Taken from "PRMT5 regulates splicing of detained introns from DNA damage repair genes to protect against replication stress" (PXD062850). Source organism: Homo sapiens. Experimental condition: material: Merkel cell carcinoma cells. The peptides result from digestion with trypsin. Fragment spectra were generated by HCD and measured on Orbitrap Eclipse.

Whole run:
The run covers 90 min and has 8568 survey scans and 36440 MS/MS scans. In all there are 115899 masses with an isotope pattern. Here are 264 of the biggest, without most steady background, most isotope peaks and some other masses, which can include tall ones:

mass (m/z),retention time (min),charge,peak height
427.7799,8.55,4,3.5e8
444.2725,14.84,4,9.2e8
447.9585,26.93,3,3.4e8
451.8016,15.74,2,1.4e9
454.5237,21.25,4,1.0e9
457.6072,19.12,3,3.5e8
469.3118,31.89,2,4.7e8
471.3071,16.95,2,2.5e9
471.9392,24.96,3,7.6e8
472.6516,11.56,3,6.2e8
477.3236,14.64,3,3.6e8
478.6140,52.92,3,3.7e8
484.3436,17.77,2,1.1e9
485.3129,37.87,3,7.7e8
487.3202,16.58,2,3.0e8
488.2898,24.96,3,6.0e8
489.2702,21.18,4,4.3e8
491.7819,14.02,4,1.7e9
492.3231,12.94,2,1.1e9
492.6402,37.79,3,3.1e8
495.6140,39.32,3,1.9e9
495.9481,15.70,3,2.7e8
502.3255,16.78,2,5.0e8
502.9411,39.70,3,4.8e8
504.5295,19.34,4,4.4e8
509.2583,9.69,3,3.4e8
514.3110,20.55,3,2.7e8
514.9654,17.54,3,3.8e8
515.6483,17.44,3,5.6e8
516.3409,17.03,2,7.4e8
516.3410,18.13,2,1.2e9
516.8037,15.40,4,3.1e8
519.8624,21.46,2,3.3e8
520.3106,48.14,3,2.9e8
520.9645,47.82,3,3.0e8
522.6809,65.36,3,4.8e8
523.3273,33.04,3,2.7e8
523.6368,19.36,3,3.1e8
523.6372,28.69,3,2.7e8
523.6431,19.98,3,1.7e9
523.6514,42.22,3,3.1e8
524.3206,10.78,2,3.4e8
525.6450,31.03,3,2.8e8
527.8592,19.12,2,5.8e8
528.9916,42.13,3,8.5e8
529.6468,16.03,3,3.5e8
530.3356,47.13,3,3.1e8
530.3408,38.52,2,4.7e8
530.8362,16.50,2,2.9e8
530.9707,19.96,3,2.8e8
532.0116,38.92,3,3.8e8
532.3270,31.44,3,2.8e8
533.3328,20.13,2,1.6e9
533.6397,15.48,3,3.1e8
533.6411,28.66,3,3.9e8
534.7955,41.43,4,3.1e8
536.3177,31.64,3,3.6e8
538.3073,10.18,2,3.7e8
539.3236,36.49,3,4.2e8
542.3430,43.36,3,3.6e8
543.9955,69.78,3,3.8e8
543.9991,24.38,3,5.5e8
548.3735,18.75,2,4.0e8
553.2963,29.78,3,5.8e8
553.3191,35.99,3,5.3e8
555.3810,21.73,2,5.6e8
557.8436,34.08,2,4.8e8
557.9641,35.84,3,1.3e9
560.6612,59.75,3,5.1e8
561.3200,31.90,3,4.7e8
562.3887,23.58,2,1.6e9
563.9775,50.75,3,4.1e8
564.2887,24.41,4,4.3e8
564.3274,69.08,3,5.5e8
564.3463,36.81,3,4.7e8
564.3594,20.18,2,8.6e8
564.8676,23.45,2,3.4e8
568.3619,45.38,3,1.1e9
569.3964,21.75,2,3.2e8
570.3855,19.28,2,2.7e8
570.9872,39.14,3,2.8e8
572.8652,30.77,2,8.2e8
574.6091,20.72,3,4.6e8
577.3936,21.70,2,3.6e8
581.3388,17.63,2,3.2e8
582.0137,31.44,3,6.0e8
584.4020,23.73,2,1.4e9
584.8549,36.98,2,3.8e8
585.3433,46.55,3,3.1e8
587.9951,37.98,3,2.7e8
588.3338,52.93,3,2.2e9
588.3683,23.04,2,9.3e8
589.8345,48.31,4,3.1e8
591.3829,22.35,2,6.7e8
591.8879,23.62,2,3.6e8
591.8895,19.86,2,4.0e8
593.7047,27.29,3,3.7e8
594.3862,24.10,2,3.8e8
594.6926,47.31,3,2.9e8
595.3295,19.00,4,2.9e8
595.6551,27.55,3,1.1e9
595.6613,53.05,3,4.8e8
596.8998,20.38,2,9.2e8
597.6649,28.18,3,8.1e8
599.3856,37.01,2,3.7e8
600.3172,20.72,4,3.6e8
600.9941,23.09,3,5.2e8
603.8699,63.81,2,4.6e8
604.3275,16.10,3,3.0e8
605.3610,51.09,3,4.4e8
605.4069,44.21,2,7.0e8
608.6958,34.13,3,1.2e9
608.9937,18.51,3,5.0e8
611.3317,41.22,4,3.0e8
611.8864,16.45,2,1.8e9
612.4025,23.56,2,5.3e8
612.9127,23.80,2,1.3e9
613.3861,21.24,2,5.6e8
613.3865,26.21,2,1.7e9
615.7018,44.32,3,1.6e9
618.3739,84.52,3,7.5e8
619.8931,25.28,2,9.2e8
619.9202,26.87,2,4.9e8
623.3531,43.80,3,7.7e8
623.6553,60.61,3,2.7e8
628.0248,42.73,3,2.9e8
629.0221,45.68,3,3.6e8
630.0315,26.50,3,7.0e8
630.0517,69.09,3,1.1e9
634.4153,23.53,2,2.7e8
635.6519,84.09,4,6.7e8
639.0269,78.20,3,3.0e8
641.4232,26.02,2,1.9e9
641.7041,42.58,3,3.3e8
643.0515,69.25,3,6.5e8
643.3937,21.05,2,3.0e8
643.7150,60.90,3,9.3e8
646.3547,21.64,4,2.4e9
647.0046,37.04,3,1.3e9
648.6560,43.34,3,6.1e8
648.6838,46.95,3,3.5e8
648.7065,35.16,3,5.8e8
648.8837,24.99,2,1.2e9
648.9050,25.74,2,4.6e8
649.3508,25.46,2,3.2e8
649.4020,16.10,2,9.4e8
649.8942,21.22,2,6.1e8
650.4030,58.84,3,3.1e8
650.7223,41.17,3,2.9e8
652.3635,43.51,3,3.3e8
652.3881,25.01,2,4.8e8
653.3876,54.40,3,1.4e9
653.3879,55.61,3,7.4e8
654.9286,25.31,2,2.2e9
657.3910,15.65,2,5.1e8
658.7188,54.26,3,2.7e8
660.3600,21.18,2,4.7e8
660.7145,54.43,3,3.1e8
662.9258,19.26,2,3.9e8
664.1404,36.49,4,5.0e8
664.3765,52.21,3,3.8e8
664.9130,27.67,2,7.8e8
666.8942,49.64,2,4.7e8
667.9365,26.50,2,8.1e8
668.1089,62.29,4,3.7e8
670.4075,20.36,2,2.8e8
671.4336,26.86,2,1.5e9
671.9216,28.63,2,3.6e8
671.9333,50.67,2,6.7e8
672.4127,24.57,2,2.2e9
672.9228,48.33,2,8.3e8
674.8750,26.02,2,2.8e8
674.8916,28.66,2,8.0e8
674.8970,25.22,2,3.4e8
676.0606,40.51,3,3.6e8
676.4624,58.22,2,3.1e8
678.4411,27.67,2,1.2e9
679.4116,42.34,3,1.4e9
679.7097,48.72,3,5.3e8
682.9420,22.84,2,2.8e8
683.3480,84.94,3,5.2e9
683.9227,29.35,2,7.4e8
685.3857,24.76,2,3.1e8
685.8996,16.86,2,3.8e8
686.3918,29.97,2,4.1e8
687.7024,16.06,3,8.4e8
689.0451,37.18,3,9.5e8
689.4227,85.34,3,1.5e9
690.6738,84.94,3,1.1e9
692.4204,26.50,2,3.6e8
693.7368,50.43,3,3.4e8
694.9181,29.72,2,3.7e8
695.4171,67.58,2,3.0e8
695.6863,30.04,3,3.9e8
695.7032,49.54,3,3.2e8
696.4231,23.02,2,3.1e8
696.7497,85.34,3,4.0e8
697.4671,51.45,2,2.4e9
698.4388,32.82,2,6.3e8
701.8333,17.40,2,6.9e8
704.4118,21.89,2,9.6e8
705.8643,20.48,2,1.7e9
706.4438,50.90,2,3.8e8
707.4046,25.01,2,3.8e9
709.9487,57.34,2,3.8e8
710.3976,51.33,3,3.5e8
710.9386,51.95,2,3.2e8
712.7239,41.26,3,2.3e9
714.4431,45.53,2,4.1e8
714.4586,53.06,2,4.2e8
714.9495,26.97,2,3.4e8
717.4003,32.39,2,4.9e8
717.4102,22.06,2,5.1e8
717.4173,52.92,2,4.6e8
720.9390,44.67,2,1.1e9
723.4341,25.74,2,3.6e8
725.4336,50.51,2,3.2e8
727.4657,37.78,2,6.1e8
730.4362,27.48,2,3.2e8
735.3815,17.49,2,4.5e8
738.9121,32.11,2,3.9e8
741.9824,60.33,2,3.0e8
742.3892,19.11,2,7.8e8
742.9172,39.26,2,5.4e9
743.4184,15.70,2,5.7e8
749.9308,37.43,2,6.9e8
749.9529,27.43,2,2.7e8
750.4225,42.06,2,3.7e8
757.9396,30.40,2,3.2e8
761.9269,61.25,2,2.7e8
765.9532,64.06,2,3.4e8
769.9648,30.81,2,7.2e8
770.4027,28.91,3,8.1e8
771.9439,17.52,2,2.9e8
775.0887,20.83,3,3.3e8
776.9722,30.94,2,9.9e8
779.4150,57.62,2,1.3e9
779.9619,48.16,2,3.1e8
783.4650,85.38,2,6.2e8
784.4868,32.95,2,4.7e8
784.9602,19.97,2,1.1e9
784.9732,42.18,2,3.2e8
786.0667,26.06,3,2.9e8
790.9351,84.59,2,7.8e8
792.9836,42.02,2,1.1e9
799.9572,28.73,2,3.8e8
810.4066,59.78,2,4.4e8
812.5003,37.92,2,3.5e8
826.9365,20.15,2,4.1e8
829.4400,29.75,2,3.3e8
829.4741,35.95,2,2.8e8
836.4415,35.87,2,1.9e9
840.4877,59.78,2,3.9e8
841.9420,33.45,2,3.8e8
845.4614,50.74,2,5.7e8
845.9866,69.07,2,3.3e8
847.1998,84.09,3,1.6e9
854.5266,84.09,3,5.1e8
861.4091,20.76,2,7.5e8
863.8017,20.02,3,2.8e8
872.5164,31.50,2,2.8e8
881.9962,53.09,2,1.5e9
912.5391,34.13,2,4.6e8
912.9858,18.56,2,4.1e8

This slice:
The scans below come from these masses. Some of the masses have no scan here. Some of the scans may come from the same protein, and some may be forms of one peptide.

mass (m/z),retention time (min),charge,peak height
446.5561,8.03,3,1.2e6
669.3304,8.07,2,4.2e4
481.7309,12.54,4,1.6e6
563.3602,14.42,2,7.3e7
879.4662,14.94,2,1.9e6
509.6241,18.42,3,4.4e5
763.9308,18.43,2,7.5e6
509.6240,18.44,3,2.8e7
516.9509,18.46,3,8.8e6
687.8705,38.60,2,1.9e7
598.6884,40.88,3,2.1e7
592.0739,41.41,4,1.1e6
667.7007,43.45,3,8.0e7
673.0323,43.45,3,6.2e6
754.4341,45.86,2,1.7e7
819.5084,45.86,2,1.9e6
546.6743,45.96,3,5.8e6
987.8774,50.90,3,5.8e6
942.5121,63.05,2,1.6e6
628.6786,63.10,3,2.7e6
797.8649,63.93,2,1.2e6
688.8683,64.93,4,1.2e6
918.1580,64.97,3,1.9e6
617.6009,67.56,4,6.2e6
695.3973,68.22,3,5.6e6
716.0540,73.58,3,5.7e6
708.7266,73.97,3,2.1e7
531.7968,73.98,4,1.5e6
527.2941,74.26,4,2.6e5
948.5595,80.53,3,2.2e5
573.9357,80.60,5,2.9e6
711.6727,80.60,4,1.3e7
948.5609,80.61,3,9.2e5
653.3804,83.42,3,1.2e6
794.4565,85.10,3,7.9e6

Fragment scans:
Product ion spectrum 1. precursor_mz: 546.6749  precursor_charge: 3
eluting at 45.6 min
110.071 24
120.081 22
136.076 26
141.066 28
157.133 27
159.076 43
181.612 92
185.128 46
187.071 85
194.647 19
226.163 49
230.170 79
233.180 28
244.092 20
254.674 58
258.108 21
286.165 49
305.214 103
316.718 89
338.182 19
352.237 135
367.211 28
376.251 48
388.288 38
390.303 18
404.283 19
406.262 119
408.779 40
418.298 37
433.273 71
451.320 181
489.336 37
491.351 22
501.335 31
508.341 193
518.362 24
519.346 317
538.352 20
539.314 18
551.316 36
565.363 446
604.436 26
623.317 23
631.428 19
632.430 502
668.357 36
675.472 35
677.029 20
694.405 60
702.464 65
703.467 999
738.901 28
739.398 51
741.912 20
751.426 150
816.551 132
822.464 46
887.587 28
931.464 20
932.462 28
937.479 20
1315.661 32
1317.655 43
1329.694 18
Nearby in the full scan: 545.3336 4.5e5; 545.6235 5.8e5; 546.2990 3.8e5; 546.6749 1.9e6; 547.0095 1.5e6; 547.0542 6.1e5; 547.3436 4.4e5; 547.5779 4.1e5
Top candidate: (tmtpro)-TILALAGEGGK(tmtpro)
Reliability: near certain
Source protein: Thrombospondin type-1 domain-containing protein 7B (THSD7B, Q9C0I4)
Labelled peaks: 157.13 (internal LA-CO) | 159.08 (internal GE-CO) | 185.13 (internal LA) | 187.07 (internal GE) | 226.16 (y1^2) | 244.09 (internal GEG) | 254.67 (y2^2) | 258.11 (internal AGE) | 305.21 (cleaved tag) | 367.21 (y5-H2O^2) | 406.26 (b1) | 451.32 (y1) | 491.35 (a2) | 501.34 (b2-H2O) | 508.34 (y2) | 519.35 (b2) | 565.36 (y3) | 604.44 (a3) | 632.43 (b3) | 675.47 (a4) | 694.41 (y4) | 703.47 (b4) | 751.43 (y5) | 816.55 (b5) | 822.46 (y6) | 887.59 (b6)

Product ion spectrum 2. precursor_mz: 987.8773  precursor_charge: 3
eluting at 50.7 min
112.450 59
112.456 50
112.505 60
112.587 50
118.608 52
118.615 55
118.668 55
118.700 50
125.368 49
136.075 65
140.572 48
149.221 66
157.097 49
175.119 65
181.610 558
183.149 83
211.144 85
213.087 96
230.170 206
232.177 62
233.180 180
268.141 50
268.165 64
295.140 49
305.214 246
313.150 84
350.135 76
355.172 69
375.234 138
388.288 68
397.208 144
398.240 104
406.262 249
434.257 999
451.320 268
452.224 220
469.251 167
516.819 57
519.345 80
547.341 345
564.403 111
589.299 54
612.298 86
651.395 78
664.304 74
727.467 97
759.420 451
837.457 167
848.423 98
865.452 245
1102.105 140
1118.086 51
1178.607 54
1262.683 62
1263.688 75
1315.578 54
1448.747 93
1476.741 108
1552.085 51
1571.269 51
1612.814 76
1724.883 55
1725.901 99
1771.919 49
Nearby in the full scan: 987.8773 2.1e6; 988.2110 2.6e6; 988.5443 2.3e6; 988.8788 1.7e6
Top candidate: (tmtpro)-ELPDPSQRPLGEPSAGLGEYLK(tmtpro)
Reliability: very likely
Source protein: Chromobox protein homolog 8 (CBX8, Q9HC52)
Labelled peaks: 136.08 (immonium Y) | 268.17 (internal PLG) | 295.14 (internal PSQ-H2O) | 305.21 (cleaved tag) | 313.15 (internal PSQ) | 350.14 (internal GEY) | 397.21 (internal PLGE) | 406.26 (a1) | 434.26 (b1) | 451.32 (y1) | 469.25 (internal PSQR) | 519.35 (a2) | 547.34 (b2) | 564.40 (y2) | 727.47 (y3) | 759.42 (b4) | 1102.11 (y18^2) | 1118.09 (b19^2)

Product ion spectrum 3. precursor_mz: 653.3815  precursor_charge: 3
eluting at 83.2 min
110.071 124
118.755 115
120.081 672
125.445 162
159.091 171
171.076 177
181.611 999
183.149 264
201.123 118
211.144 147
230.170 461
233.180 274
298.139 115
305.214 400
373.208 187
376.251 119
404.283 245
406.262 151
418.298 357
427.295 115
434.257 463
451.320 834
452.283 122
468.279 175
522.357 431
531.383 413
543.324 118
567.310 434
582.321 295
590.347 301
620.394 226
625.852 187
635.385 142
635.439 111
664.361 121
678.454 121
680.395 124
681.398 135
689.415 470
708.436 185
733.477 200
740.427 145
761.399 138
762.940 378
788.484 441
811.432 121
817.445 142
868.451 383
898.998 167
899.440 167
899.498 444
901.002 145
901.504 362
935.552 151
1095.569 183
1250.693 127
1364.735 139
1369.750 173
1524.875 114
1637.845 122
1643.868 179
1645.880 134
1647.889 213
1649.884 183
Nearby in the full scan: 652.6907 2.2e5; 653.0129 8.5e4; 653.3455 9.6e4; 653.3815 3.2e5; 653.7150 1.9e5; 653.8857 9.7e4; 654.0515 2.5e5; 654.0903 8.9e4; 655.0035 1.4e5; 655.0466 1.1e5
Top candidate: (tmtpro)-AVDVVLDC(cam)FLAK(tmtpro)
Reliability: near certain
Source protein: Tapasin-related protein (TAPBPL, Q9BX59)
Labelled peaks: 120.08 (immonium F) | 305.21 (cleaved tag) | 376.25 (b1) | 451.32 (y1) | 522.36 (y2) | 590.35 (b3) | 635.44 (y3) | 689.42 (b4) | 788.48 (b5)

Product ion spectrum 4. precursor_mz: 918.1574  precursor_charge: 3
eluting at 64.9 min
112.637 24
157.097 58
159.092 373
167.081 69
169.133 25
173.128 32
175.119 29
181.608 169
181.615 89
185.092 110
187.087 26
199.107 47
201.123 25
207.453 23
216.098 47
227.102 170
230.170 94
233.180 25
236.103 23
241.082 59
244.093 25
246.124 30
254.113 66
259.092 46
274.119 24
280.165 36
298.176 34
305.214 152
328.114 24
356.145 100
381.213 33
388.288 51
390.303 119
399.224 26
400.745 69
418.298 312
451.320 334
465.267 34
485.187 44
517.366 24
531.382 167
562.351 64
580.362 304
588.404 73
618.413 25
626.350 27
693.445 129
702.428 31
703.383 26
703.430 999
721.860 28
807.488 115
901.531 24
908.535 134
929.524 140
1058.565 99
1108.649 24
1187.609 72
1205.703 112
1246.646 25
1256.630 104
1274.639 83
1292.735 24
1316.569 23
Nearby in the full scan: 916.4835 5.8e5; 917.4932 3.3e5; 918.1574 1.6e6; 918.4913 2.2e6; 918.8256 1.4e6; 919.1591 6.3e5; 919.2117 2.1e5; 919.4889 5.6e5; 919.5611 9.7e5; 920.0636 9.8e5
Top candidate: (tmtpro)-ILGDPEEESWSPSLTNLEK(tmtpro)
Reliability: near certain
Source protein: Chromobox protein homolog 8 (CBX8, Q9HC52)
Labelled peaks: 157.10 (internal SP-CO) | 159.09 (immonium W) | 167.08 (internal SP-H2O) | 173.13 (internal SL-CO) | 185.09 (internal SP) | 199.11 (internal PE-CO) | 201.12 (internal SL) | 216.10 (internal TN) | 227.10 (internal PE) | 241.08 (internal EE-H2O) | 246.12 (internal SW-CO) | 259.09 (internal EE) | 274.12 (internal SW) | 280.17 (internal PSL-H2O) | 298.18 (internal PSL) | 305.21 (cleaved tag) | 356.15 (internal PEE) | 390.30 (a1) | 399.22 (internal PSLT) | 418.30 (b1) | 451.32 (y1) | 485.19 (internal PEEE) | 531.38 (b2) | 562.35 (y2-H2O) | 580.36 (y2) | 588.40 (b3) | 626.35 (internal PSLTNL) | 693.45 (y3) | 703.43 (b4) | 807.49 (y4) | 901.53 (a6) | 908.54 (y5) | 929.52 (b6) | 1058.57 (b7) | 1108.65 (y7) | 1187.61 (b8) | 1205.70 (y8) | 1246.65 (a9) | 1256.63 (b9-H2O) | 1274.64 (b9) | 1292.74 (y9)

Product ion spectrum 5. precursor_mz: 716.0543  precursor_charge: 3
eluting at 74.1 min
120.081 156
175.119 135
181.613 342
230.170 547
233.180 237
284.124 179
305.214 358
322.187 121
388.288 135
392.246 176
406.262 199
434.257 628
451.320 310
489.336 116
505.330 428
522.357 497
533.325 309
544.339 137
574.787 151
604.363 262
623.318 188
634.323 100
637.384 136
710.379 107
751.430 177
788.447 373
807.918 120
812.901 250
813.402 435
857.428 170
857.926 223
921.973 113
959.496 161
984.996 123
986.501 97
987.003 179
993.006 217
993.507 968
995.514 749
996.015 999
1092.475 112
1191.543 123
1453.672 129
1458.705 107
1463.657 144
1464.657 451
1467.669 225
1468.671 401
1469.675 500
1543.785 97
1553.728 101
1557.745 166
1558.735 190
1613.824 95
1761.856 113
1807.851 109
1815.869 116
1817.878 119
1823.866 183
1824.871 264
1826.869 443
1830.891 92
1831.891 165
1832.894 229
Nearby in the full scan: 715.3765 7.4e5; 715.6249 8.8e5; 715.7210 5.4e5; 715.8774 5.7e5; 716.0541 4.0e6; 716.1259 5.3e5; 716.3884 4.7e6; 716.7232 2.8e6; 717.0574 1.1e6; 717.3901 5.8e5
Top candidate: (tmtpro)-EVAFFNNFLTDAK(tmtpro), carrying a sodium ion in place of a proton (+21.982 Da) at an undetermined site
Reliability: very likely
Source protein: Serrate RNA effector molecule homolog (SRRT, Q9BXP5)
Labelled peaks: 120.08 (immonium F) | 305.21 (cleaved tag) | 406.26 (a1) | 434.26 (b1) | 451.32 (y1) | 505.33 (a2) | 522.36 (y2) | 533.33 (b2) | 604.36 (b3) | 710.38 (parent-NH3^3) | 751.43 (b4) | 995.51 (b6-NH3) | 1613.82 (y11)

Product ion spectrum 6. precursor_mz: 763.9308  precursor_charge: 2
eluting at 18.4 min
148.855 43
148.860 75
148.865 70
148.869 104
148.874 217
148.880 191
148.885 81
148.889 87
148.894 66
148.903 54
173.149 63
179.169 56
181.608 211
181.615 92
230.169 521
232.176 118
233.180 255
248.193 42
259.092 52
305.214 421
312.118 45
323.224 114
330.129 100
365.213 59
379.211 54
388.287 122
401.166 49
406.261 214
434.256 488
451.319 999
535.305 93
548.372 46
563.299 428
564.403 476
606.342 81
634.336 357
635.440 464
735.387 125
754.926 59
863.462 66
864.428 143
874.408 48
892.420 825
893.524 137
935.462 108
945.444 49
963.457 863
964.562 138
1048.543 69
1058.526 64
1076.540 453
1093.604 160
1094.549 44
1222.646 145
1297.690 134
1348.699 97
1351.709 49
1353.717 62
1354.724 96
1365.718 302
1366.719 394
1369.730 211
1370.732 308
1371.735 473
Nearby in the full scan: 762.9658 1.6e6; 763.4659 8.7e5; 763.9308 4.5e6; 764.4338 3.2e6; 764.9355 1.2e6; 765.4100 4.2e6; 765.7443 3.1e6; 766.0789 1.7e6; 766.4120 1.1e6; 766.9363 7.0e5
Top candidate: (tmtpro)-EEAEEALK(tmtpro)
Reliability: near certain
Source protein: Serrate RNA effector molecule homolog (SRRT, Q9BXP5)
Labelled peaks: 259.09 (internal EE) | 305.21 (cleaved tag) | 312.12 (internal EAE-H2O) | 330.13 (internal EAE) | 401.17 (internal AEEA) | 406.26 (a1) | 434.26 (b1) | 451.32 (y1) | 535.31 (a2) | 563.30 (b2) | 564.40 (y2) | 606.34 (a3) | 634.34 (b3) | 635.44 (y3) | 754.93 (parent-H2O^2) | 864.43 (a5) | 874.41 (b5-H2O) | 892.42 (b5) | 893.52 (y5) | 935.46 (a6) | 945.44 (b6-H2O) | 963.46 (b6) | 964.56 (y6) | 1048.54 (a7) | 1058.53 (b7-H2O) | 1076.54 (b7) | 1093.60 (y7)

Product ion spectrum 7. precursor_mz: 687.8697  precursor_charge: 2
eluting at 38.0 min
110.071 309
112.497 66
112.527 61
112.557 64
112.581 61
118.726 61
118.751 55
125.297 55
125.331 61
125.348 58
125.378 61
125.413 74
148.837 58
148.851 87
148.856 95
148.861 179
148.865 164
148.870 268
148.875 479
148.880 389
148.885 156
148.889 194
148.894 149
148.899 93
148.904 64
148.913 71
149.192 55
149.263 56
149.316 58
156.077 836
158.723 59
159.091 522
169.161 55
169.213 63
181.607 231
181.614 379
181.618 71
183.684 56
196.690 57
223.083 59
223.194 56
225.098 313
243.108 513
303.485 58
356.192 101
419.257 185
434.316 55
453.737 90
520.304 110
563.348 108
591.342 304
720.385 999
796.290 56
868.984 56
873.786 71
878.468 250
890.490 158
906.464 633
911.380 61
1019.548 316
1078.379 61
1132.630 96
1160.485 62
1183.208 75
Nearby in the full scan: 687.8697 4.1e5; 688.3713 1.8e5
Top candidate: (tmtpro)-NTAEWLLSH
Reliability: near certain
Source protein: Purine nucleoside phosphorylase (PNP, P00491)
Labelled peaks: 110.07 (immonium H) | 156.08 (y1) | 159.09 (immonium W) | 225.10 (y2-H2O) | 243.11 (y2) | 356.19 (y3) | 419.26 (b1) | 520.30 (b2) | 563.35 (a3) | 591.34 (b3) | 720.39 (b4) | 878.47 (a5) | 906.46 (b5) | 1019.55 (b6) | 1132.63 (b7)

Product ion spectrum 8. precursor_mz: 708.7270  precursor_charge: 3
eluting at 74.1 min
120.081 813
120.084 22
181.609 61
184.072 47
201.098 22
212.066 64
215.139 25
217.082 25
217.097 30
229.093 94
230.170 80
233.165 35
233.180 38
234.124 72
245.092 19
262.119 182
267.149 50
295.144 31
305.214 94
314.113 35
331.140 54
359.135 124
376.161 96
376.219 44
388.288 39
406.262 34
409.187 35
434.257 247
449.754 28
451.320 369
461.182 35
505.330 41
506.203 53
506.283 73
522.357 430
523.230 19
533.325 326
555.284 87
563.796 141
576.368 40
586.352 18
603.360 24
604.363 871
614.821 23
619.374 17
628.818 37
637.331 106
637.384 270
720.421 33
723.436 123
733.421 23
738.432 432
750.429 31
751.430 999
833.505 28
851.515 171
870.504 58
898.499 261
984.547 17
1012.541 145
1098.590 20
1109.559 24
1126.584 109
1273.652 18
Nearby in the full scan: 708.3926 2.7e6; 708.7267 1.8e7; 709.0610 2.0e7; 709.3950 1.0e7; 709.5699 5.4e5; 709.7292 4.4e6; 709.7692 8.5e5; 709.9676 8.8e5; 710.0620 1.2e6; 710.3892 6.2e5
Relative to scan 5, this peptide measures about 21.98 Da lighter. Recurring here: scan 5's b1, b2, b3, b4, y1 and y2.
Top candidate: (tmtpro)-EVAFFNNFLTDAK(tmtpro)
Reliability: near certain
Source protein: Serrate RNA effector molecule homolog (SRRT, Q9BXP5)
Labelled peaks: 120.08 (immonium F) | 201.10 (internal NN-CO) | 215.14 (internal LT) | 217.08 (internal TD) | 229.09 (internal NN) | 234.12 (internal FN-CO) | 262.12 (internal FN) | 267.15 (internal FF-CO) | 295.14 (internal FF) | 305.21 (cleaved tag) | 376.16 (internal FNN) | 406.26 (a1) | 409.19 (internal FFN) | 434.26 (b1) | 451.32 (y1) | 505.33 (a2) | 522.36 (y2) | 523.23 (internal FFNN) | 533.33 (b2) | 576.37 (a3) | 586.35 (b3-H2O) | 604.36 (b3) | 619.37 (y3-H2O) | 637.38 (y3) | 720.42 (y4-H2O) | 723.44 (a4) | 733.42 (b4-H2O) | 738.43 (y4) | 751.43 (b4) | 833.51 (y5-H2O) | 851.52 (y5) | 870.50 (a5) | 898.50 (b5) | 984.55 (a6) | 1012.54 (b6) | 1098.59 (a7) | 1109.56 (b7-NH3) | 1126.58 (b7) | 1273.65 (b8)

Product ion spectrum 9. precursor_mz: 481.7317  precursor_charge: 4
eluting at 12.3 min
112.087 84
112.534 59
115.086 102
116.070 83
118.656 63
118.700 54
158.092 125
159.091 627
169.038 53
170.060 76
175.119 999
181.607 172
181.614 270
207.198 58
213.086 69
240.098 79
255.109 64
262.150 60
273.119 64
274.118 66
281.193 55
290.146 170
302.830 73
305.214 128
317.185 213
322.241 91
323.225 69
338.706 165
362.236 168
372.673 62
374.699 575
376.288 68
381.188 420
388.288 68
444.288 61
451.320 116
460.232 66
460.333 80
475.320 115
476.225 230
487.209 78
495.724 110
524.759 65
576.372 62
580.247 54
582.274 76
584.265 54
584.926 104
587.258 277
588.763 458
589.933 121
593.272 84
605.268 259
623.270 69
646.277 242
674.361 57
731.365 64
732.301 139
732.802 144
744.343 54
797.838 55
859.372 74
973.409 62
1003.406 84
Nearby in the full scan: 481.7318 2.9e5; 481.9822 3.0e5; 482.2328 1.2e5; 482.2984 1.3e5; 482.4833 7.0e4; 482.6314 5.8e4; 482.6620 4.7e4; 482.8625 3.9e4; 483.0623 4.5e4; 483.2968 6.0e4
Top candidate: (tmtpro)-RGDDWNDREWDR
Reliability: near certain
Source protein: Serrate RNA effector molecule homolog (SRRT, Q9BXP5)
Labelled peaks: 112.09 (immonium R-NH3) | 158.09 (y1-NH3) | 159.09 (immonium W) | 175.12 (y1) | 273.12 (y2-NH3) | 290.15 (y2) | 305.21 (cleaved tag) | 317.19 (b3^2) | 372.67 (y5-NH3^2) | 374.70 (b4^2) | 381.19 (y5^2) | 476.23 (y3) | 487.21 (y7-NH3^2) | 495.72 (y7^2) | 524.76 (b6^2) | 580.25 (y8-NH3^2) | 582.27 (b7^2) | 587.26 (y4-H2O) | 588.76 (y8^2) | 605.27 (y4) | 646.28 (y9^2) | 731.37 (b4-NH3) | 732.30 (y11^2) | 732.80 (y11^2 13C) | 744.34 (y5-NH3) | 859.37 (y6-NH3) | 973.41 (y7-NH3)

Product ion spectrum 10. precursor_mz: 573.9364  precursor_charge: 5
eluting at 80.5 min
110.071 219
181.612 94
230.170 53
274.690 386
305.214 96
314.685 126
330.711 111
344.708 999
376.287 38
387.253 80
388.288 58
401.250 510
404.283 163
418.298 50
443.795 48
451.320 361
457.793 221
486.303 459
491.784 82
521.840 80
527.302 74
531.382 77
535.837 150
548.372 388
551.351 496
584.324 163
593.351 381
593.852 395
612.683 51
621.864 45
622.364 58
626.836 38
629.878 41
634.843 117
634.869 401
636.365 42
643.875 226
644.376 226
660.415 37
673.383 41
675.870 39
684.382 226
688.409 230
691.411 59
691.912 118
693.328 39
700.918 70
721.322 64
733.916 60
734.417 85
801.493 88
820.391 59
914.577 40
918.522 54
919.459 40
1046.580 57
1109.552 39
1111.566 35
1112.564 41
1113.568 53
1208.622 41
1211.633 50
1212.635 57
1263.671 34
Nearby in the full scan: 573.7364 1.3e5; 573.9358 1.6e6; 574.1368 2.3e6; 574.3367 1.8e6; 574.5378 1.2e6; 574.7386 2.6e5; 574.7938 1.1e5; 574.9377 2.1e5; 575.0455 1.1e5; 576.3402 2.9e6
Top candidate: unknown

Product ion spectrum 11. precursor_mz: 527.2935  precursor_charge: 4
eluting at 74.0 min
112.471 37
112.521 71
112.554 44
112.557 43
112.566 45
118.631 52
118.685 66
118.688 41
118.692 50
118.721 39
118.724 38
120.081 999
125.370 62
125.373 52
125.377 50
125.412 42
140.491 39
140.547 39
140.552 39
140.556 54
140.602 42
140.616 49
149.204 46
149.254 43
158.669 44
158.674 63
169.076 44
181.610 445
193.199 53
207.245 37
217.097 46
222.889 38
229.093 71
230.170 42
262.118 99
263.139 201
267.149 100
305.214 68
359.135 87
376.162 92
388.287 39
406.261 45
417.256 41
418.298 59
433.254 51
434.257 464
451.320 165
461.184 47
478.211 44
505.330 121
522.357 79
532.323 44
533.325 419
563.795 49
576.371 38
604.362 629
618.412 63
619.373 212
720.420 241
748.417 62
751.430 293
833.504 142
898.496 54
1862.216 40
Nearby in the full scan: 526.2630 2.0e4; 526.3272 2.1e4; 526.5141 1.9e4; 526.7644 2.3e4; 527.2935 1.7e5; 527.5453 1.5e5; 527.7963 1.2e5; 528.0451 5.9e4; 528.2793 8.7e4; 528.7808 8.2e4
Against scan 8, the neutral mass is about 18.01 Da lighter. Recurring here: scan 8's b1, b2, b3, b4, b5, y1 and y2. Moved by the same mass: scan 8's y3 to 619.37, y4 to 720.42, y5 to 833.50.
Top candidate: (tmtpro)-EVAFFNNFLTD(-h2o)AK(tmtpro)
Reliability: very likely
Other contenders: (tmtpro)-EVAFFNNFLT(-h2o)DAK(tmtpro) (long shot)
The doubt is over which residue is modified.
Source protein: Serrate RNA effector molecule homolog (SRRT, Q9BXP5)
Labelled peaks for the leading candidate: 120.08 (immonium F) | 229.09 (internal NN) | 262.12 (internal FN) | 305.21 (cleaved tag) | 376.16 (internal FNN) | 406.26 (a1) | 417.26 (y5^2) | 434.26 (b1) | 451.32 (y1) | 505.33 (a2) | 522.36 (y2) | 533.33 (b2) | 576.37 (a3) | 604.36 (b3) | 619.37 (y3) | 720.42 (y4) | 751.43 (b4) | 833.50 (y5) | 898.50 (b5)

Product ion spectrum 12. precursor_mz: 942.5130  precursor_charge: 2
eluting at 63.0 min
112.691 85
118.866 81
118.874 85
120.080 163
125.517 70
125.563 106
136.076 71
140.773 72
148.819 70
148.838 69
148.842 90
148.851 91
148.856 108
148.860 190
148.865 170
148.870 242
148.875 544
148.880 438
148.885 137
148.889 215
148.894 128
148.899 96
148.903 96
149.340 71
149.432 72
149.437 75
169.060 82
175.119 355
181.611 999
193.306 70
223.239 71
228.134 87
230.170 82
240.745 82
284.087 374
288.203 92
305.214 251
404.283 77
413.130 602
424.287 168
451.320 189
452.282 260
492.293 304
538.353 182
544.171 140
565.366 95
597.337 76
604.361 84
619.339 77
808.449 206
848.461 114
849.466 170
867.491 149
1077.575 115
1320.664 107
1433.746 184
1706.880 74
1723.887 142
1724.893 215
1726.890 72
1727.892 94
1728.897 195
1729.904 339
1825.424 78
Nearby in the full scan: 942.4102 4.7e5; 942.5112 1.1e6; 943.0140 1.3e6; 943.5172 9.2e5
Top candidate: (tmtpro)-FLNEVEVQEGFLR
Reliability: near certain
Source protein: Activating signal cointegrator 1 complex subunit 1 (ASCC1, Q8N9N2)
Labelled peaks: 120.08 (immonium F) | 175.12 (y1) | 288.20 (y2) | 305.21 (cleaved tag) | 424.29 (a1) | 452.28 (b1) | 492.29 (y4) | 565.37 (b2) | 808.45 (b4) | 848.46 (y7)

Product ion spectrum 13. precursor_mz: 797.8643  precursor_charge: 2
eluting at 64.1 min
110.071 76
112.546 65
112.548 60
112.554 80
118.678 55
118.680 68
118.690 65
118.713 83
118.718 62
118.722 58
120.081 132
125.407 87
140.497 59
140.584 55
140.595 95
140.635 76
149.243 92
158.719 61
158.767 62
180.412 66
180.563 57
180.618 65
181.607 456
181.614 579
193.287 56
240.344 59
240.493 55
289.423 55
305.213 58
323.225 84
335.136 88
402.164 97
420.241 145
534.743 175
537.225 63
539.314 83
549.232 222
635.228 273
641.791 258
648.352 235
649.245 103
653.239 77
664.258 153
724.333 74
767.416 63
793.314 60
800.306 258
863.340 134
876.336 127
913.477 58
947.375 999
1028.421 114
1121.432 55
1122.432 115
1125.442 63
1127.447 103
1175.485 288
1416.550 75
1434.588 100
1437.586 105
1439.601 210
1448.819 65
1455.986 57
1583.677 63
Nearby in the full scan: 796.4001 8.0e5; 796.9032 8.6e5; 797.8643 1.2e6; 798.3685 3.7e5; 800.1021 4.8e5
Top candidate: (tmtpro)-DLDAPDDVDFF plus a sodium ion in place of a proton (+21.982 Da), site not determined
Reliability: very likely
Source protein: Serrate RNA effector molecule homolog (SRRT, Q9BXP5)
Labelled peaks: 120.08 (immonium F) | 305.21 (cleaved tag) | 420.24 (b1) | 549.23 (y4) | 648.35 (b3) | 664.26 (y5) | 876.34 (y7) | 947.38 (y8) | 1175.49 (y10)

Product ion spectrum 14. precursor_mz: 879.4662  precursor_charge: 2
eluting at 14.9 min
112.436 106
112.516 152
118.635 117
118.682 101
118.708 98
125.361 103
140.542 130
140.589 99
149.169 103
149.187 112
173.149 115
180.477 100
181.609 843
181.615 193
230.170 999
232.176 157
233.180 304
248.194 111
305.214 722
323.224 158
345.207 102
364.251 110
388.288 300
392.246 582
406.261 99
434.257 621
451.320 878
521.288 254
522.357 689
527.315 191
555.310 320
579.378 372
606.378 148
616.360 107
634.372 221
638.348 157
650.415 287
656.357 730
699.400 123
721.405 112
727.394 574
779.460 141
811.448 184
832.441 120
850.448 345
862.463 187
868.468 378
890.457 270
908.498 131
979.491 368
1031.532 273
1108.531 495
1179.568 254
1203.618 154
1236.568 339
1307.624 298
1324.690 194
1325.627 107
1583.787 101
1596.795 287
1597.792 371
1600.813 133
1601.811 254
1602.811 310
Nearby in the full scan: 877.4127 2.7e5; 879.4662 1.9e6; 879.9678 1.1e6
Top candidate: (tmtpro)-ESLSEEEAQK(tmtpro)
Reliability: very likely
Source protein: Serrate RNA effector molecule homolog (SRRT, Q9BXP5)
Labelled peaks: 305.21 (cleaved tag) | 406.26 (a1) | 434.26 (b1) | 451.32 (y1) | 521.29 (b2) | 579.38 (y2) | 606.38 (a3) | 616.36 (b3-H2O) | 634.37 (b3) | 650.42 (y3) | 721.41 (b4) | 779.46 (y4) | 832.44 (b5-H2O) | 850.45 (b5) | 908.50 (y5) | 979.49 (b6) | 1108.53 (b7) | 1179.57 (b8) | 1307.62 (b9) | 1324.69 (y9)

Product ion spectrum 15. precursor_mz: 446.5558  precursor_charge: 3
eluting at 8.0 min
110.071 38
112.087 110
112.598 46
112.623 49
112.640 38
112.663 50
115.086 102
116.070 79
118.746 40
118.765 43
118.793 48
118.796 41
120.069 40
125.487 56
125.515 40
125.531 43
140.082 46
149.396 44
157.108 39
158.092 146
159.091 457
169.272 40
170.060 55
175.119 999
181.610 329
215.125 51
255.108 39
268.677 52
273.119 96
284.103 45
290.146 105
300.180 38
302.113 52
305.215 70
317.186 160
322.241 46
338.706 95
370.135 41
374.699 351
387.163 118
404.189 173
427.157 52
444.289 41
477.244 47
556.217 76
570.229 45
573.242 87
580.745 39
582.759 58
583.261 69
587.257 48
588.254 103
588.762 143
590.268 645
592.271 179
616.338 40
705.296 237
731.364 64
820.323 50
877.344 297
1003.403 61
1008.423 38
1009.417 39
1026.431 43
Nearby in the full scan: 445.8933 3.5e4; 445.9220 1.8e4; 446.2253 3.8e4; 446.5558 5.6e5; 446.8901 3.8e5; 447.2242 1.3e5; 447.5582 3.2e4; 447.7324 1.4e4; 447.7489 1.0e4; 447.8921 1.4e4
Relative to scan 9, the neutral mass is about 586.25 Da lighter. Recurring here: scan 9's b3^2, b4^2, y1 and y2.
Top candidate: (tmtpro)-RGDDWNDR
Reliability: near certain
Source protein: Serrate RNA effector molecule homolog (SRRT, Q9BXP5)
Labelled peaks: 112.09 (immonium R-NH3) | 157.11 (y1-H2O) | 158.09 (y1-NH3) | 159.09 (immonium W) | 175.12 (y1) | 273.12 (y2-NH3) | 290.15 (y2) | 302.11 (internal DW) | 305.22 (cleaved tag) | 317.19 (b3^2) | 374.70 (b4^2) | 387.16 (y3-NH3) | 404.19 (y3) | 573.24 (y4-NH3) | 590.27 (y4) | 616.34 (b3-NH3) | 705.30 (y5) | 731.36 (b4-NH3) | 820.32 (y6) | 877.34 (y7)

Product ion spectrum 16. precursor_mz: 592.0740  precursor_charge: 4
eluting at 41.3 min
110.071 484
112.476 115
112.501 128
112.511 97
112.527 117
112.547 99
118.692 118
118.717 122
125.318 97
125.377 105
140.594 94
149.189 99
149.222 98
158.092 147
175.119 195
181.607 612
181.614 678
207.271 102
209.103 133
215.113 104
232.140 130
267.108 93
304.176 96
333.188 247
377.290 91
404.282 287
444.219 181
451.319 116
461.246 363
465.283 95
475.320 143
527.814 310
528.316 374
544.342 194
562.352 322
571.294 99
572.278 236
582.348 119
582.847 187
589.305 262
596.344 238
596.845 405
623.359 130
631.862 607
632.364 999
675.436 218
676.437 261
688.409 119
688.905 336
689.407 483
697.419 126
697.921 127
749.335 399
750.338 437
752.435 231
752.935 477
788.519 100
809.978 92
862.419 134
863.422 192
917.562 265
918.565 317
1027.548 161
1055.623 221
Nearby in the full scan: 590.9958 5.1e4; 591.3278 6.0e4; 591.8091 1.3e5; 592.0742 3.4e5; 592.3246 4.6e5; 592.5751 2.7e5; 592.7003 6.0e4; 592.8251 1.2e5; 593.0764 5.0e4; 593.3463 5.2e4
Top candidate: (tmtpro)-VASLLEHHALQLC(cam)QQTGR
Reliability: near certain
Source protein: Coiled-coil domain-containing protein 22 (CCDC22, O60826)
Labelled peaks: 110.07 (immonium H) | 158.09 (y1-NH3) | 175.12 (y1) | 209.10 (internal HA) | 215.11 (y2-NH3) | 232.14 (y2) | 267.11 (internal EH) | 333.19 (y3) | 404.28 (b1) | 444.22 (y4-NH3) | 461.25 (y4) | 475.32 (b2) | 527.81 (b7^2) | 528.32 (b7^2 13C) | 544.34 (b3-H2O) | 562.35 (b3) | 571.29 (y5-H2O) | 572.28 (y5-NH3) | 589.31 (y5) | 596.34 (b8^2) | 631.86 (b9^2) | 675.44 (b4) | 688.41 (b10^2) | 749.34 (y6) | 752.44 (b11^2) | 788.52 (b5) | 862.42 (y7) | 917.56 (b6)

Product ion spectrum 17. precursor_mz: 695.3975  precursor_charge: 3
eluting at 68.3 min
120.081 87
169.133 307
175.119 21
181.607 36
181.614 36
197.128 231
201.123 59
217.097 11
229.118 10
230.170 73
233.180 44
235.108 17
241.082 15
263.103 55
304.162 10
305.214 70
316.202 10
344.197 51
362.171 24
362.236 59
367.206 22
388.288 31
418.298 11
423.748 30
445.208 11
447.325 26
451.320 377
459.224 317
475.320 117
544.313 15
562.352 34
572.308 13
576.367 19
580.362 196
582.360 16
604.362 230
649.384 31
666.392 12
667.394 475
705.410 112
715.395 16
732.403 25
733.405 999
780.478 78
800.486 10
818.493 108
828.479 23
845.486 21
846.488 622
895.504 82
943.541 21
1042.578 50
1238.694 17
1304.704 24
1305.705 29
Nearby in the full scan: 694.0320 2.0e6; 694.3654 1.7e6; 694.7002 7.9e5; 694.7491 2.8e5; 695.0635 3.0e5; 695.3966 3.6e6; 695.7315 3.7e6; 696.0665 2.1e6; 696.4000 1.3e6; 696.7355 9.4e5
Top candidate: (tmtpro)-GLEEIPVFDISEK(tmtpro)
Reliability: near certain
Source protein: Telomere-associated protein RIF1 (RIF1, Q5UIP0)
Labelled peaks: 120.08 (immonium F) | 169.13 (internal PV-CO) | 197.13 (internal PV) | 201.12 (internal IS) | 229.12 (internal DI) | 235.11 (internal FD-CO) | 263.10 (internal FD) | 305.21 (cleaved tag) | 344.20 (internal PVF) | 362.17 (internal VFD) | 362.24 (b1) | 447.33 (a2) | 451.32 (y1) | 459.22 (internal PVFD) | 475.32 (b2) | 562.35 (y2-H2O) | 572.31 (internal PVFDI) | 576.37 (a3) | 580.36 (y2) | 604.36 (b3) | 649.38 (y3-H2O) | 667.39 (y3) | 705.41 (a4) | 715.40 (b4-H2O) | 732.40 (y10-NH3^2) | 733.41 (b4) | 780.48 (y4) | 818.49 (a5) | 828.48 (b5-H2O) | 846.49 (b5) | 895.50 (y5) | 943.54 (b6) | 1042.58 (y6) | 1238.69 (y8) | 1304.70 (b9) | 1305.71 (b9 13C)

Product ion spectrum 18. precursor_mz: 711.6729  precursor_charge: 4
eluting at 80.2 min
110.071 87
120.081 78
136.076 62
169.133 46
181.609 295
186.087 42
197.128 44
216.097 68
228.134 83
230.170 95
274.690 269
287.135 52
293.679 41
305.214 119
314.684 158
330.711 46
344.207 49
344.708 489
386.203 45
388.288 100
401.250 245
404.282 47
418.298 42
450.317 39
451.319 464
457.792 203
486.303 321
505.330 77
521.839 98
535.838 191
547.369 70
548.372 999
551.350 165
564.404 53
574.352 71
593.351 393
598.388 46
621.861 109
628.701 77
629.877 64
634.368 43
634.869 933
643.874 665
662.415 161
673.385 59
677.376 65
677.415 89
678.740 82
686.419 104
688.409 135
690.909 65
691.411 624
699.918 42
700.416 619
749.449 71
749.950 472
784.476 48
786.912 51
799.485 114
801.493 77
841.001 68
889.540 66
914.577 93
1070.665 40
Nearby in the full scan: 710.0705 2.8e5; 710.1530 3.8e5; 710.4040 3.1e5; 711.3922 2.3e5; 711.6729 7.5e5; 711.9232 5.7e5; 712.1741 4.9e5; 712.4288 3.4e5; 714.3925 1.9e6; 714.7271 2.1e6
Top candidate: (tmtpro)-VFHLLGVDTLVVTNAAGGLNPK(tmtpro)
Reliability: near certain
Source protein: Purine nucleoside phosphorylase (PNP, P00491)
Labelled peaks: 110.07 (immonium H) | 120.08 (immonium F) | 186.09 (internal NA) | 216.10 (internal TN) | 228.13 (internal LN) | 274.69 (y2^2) | 287.14 (internal TNA) | 305.21 (cleaved tag) | 344.71 (b3^2) | 386.20 (internal VTNA) | 401.25 (b4^2) | 404.28 (b1) | 451.32 (y1) | 457.79 (b5^2) | 486.30 (b6^2) | 535.84 (b7^2) | 548.37 (y2) | 551.35 (b2) | 593.35 (b8^2) | 634.87 (b9-H2O^2) | 643.87 (b9^2) | 662.42 (y3) | 673.39 (y11^2) | 688.41 (b3) | 691.41 (b10-H2O^2) | 700.42 (b10^2) | 749.95 (b11^2) | 799.49 (b12^2) | 801.49 (b4) | 841.00 (b13-H2O^2) | 889.54 (y6) | 914.58 (b5) | 1070.67 (b7)

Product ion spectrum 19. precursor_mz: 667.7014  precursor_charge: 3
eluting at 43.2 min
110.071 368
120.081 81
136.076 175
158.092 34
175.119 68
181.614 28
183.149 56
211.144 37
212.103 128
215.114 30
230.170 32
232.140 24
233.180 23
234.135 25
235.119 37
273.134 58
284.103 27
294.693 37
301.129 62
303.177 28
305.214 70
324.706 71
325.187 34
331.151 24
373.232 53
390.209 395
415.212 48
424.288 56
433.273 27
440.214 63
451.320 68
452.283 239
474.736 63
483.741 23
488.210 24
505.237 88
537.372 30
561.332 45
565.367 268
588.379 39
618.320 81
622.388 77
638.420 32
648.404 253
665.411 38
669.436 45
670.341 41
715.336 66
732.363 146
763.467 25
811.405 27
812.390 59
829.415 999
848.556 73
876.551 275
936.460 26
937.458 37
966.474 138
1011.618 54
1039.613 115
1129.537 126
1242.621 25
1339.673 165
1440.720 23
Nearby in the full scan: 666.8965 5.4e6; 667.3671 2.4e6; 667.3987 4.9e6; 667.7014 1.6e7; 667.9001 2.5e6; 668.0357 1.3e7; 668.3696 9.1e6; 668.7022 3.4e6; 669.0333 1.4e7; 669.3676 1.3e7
Top candidate: (tmtpro)-QQMQDFFLAHK(tmtpro)
Reliability: very likely
Source protein: Serrate RNA effector molecule homolog (SRRT, Q9BXP5)
Labelled peaks: 110.07 (immonium H) | 120.08 (immonium F) | 294.69 (y2^2) | 305.21 (cleaved tag) | 433.27 (b1) | 451.32 (y1) | 561.33 (b2) | 588.38 (y2)

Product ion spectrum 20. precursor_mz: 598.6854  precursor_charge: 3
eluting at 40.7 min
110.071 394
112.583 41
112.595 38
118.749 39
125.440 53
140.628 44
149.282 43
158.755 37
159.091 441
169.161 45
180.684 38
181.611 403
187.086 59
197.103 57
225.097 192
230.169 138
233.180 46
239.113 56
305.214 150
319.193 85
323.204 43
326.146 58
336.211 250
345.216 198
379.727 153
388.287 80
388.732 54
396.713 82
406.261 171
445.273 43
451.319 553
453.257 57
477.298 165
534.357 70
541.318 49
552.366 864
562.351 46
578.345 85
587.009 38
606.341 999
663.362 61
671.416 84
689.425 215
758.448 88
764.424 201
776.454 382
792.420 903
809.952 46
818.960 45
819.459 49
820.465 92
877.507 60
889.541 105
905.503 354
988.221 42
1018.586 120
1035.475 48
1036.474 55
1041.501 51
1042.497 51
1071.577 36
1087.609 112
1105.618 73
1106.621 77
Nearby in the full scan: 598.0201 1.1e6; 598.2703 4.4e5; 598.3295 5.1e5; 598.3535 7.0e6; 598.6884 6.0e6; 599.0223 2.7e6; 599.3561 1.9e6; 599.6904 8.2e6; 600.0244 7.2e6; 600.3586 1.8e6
Top candidate: (tmtpro)-TAEWLLSHTK(tmtpro)
Reliability: near certain
Source protein: Purine nucleoside phosphorylase (PNP, P00491)
Labelled peaks: 110.07 (immonium H) | 159.09 (immonium W) | 197.10 (internal SH-CO) | 225.10 (internal SH) | 239.11 (internal HT) | 305.21 (cleaved tag) | 326.15 (internal SHT) | 336.21 (y3-H2O^2) | 345.22 (y3^2) | 379.73 (y4-H2O^2) | 388.73 (y4^2) | 406.26 (b1) | 445.27 (y5^2) | 451.32 (y1) | 477.30 (b2) | 534.36 (y2-H2O) | 552.37 (y2) | 578.35 (a3) | 606.34 (b3) | 663.36 (b9-H2O^2) | 671.42 (y3-H2O) | 689.43 (y3) | 758.45 (y4-H2O) | 764.42 (a4) | 776.45 (y4) | 792.42 (b4) | 877.51 (a5) | 889.54 (y5) | 905.50 (b5) | 1018.59 (b6) | 1087.61 (b7-H2O) | 1105.62 (b7) | 1106.62 (b7 13C)

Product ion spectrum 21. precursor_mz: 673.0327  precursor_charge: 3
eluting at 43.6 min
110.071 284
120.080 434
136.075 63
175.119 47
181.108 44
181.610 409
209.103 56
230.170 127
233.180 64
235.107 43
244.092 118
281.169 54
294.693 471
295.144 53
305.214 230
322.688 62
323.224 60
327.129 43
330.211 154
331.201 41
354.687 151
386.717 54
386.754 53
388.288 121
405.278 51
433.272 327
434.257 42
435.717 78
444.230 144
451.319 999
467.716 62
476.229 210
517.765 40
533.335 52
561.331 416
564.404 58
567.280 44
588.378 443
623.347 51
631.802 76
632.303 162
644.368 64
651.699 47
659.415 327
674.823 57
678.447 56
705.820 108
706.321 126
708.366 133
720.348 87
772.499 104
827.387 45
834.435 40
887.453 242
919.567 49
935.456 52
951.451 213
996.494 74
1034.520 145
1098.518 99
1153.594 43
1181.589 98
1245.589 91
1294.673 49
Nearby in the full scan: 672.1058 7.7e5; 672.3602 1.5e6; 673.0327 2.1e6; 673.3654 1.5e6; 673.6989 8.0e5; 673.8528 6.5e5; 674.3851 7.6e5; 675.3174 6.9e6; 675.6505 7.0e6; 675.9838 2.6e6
Against scan 19, this peptide measures about 15.99 Da heavier. The peaks in common include scan 19's b1, b2, y1, y2 and y2^2.
Top candidate: (tmtpro)-QQM(ox)QDFFLAHK(tmtpro)
Reliability: near certain
Source protein: Serrate RNA effector molecule homolog (SRRT, Q9BXP5)
Labelled peaks: 110.07 (immonium H) | 120.08 (immonium F) | 181.11 (internal AH-CO) | 209.10 (internal AH) | 244.09 (internal QD) | 294.69 (y2^2) | 295.14 (internal FF) | 305.21 (cleaved tag) | 330.21 (y3^2) | 386.75 (y4^2) | 405.28 (a1) | 433.27 (b1) | 451.32 (y1) | 533.34 (a2) | 561.33 (b2) | 588.38 (y2) | 644.37 (b3-CH4SO) | 651.70 (parent-CH4SO^3) | 659.42 (y3) | 708.37 (b3) | 772.50 (y4) | 887.45 (b5-CH4SO) | 919.57 (y5) | 951.45 (b5) | 1034.52 (b6-CH4SO) | 1098.52 (b6) | 1181.59 (b7-CH4SO) | 1245.59 (b7) | 1294.67 (b8-CH4SO)

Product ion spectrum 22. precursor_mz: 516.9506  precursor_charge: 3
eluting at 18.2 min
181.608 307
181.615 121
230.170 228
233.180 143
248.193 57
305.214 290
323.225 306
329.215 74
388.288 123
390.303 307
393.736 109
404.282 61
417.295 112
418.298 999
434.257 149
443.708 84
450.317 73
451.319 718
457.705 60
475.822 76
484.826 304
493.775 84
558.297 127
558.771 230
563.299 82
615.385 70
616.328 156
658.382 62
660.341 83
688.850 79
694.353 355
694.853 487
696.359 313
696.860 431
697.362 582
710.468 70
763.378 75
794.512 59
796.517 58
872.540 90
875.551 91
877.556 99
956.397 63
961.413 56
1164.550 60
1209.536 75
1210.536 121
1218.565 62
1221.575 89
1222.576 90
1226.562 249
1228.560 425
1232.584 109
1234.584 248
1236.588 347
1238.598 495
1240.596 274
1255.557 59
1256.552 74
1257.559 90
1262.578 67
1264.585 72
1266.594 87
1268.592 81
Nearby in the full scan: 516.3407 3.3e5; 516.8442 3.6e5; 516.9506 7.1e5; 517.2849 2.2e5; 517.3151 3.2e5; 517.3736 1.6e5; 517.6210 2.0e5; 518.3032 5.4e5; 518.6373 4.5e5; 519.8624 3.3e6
Top candidate: (tmtpro)-EEAEEALK(tmtpro) with a sodium ion in place of a proton (+21.982 Da); the site is not settled
Reliability: long shot
Source protein: Serrate RNA effector molecule homolog (SRRT, Q9BXP5), if the peptide is right
Labelled peaks: 305.21 (cleaved tag) | 393.74 (y4^2) | 434.26 (b1) | 451.32 (y1) | 493.78 (y6^2) | 558.30 (y7^2) | 563.30 (b2) | 616.33 (b3-H2O) | 763.38 (b4)

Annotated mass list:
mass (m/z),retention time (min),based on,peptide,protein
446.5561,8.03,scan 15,(tmtpro)-RGDDWNDR,SRRT
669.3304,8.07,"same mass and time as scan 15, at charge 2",(tmtpro)-RGDDWNDR,SRRT
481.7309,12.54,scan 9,(tmtpro)-RGDDWNDREWDR,SRRT
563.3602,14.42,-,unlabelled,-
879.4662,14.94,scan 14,(tmtpro)-ESLSEEEAQK(tmtpro),SRRT
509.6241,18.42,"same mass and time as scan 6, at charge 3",(tmtpro)-EEAEEALK(tmtpro),SRRT
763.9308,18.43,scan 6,(tmtpro)-EEAEEALK(tmtpro),SRRT
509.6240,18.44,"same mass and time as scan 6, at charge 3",(tmtpro)-EEAEEALK(tmtpro),SRRT
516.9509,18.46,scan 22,(tmtpro)-EEAEEALK(tmtpro) with a sodium ion in place of a proton (+21.982 Da); the site is not settled (only a guess),"SRRT, if the peptide is right"
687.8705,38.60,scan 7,(tmtpro)-NTAEWLLSH,PNP
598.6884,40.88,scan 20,(tmtpro)-TAEWLLSHTK(tmtpro),PNP
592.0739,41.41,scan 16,(tmtpro)-VASLLEHHALQLC(cam)QQTGR,CCDC22
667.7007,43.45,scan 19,(tmtpro)-QQMQDFFLAHK(tmtpro),SRRT
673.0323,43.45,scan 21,(tmtpro)-QQM(ox)QDFFLAHK(tmtpro),SRRT
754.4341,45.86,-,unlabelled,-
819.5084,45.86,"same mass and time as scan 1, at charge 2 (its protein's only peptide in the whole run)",(tmtpro)-TILALAGEGGK(tmtpro),THSD7B (rests on one peptide)
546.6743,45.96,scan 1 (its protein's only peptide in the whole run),(tmtpro)-TILALAGEGGK(tmtpro),THSD7B (rests on one peptide)
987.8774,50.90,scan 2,(tmtpro)-ELPDPSQRPLGEPSAGLGEYLK(tmtpro),CBX8
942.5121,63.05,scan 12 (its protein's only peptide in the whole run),(tmtpro)-FLNEVEVQEGFLR,ASCC1 (rests on one peptide)
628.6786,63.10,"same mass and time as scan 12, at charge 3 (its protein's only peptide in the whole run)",(tmtpro)-FLNEVEVQEGFLR,ASCC1 (rests on one peptide)
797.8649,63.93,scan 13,"(tmtpro)-DLDAPDDVDFF and a sodium ion in place of a proton (+21.982 Da), position not fixed by the fragments",SRRT
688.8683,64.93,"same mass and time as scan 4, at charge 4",(tmtpro)-ILGDPEEESWSPSLTNLEK(tmtpro),CBX8
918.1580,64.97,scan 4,(tmtpro)-ILGDPEEESWSPSLTNLEK(tmtpro),CBX8
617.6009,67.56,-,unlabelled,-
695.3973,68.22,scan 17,(tmtpro)-GLEEIPVFDISEK(tmtpro),RIF1
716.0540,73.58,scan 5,(tmtpro)-EVAFFNNFLTDAK(tmtpro) with a sodium ion in place of a proton (+21.982 Da); the site is not settled,SRRT
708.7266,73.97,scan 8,(tmtpro)-EVAFFNNFLTDAK(tmtpro),SRRT
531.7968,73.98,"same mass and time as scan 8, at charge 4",(tmtpro)-EVAFFNNFLTDAK(tmtpro),SRRT
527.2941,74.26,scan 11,(tmtpro)-EVAFFNNFLTD(-h2o)AK(tmtpro) (site uncertain),SRRT
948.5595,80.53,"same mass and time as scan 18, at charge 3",(tmtpro)-VFHLLGVDTLVVTNAAGGLNPK(tmtpro),PNP
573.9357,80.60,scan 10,unlabelled,-
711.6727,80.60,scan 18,(tmtpro)-VFHLLGVDTLVVTNAAGGLNPK(tmtpro),PNP
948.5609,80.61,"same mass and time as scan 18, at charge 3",(tmtpro)-VFHLLGVDTLVVTNAAGGLNPK(tmtpro),PNP
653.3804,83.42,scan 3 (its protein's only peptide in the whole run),(tmtpro)-AVDVVLDC(cam)FLAK(tmtpro),TAPBPL (rests on one peptide)
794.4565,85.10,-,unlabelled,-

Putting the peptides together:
- Scans 2 and 4: 2 peptides of Chromobox protein homolog 8 (CBX8, Q9HC52). These scans cover residues 206-227 and 342-360 of its 389 residues.
- Scans 5, 6, 8, 9, 11, 13, 14, 15, 19 and 21: 7 peptides of Serrate RNA effector molecule homolog (SRRT, Q9BXP5). These scans cover residues 34-45, 182-192, 384-391, 678-687, 746-758 and 866-876 of its 876 residues. Scan 22 may belong here too.
- Scans 7, 18 and 20: 3 peptides of Purine nucleoside phosphorylase (PNP, P00491). These scans cover residues 12-22 and 102-123 of its 289 residues.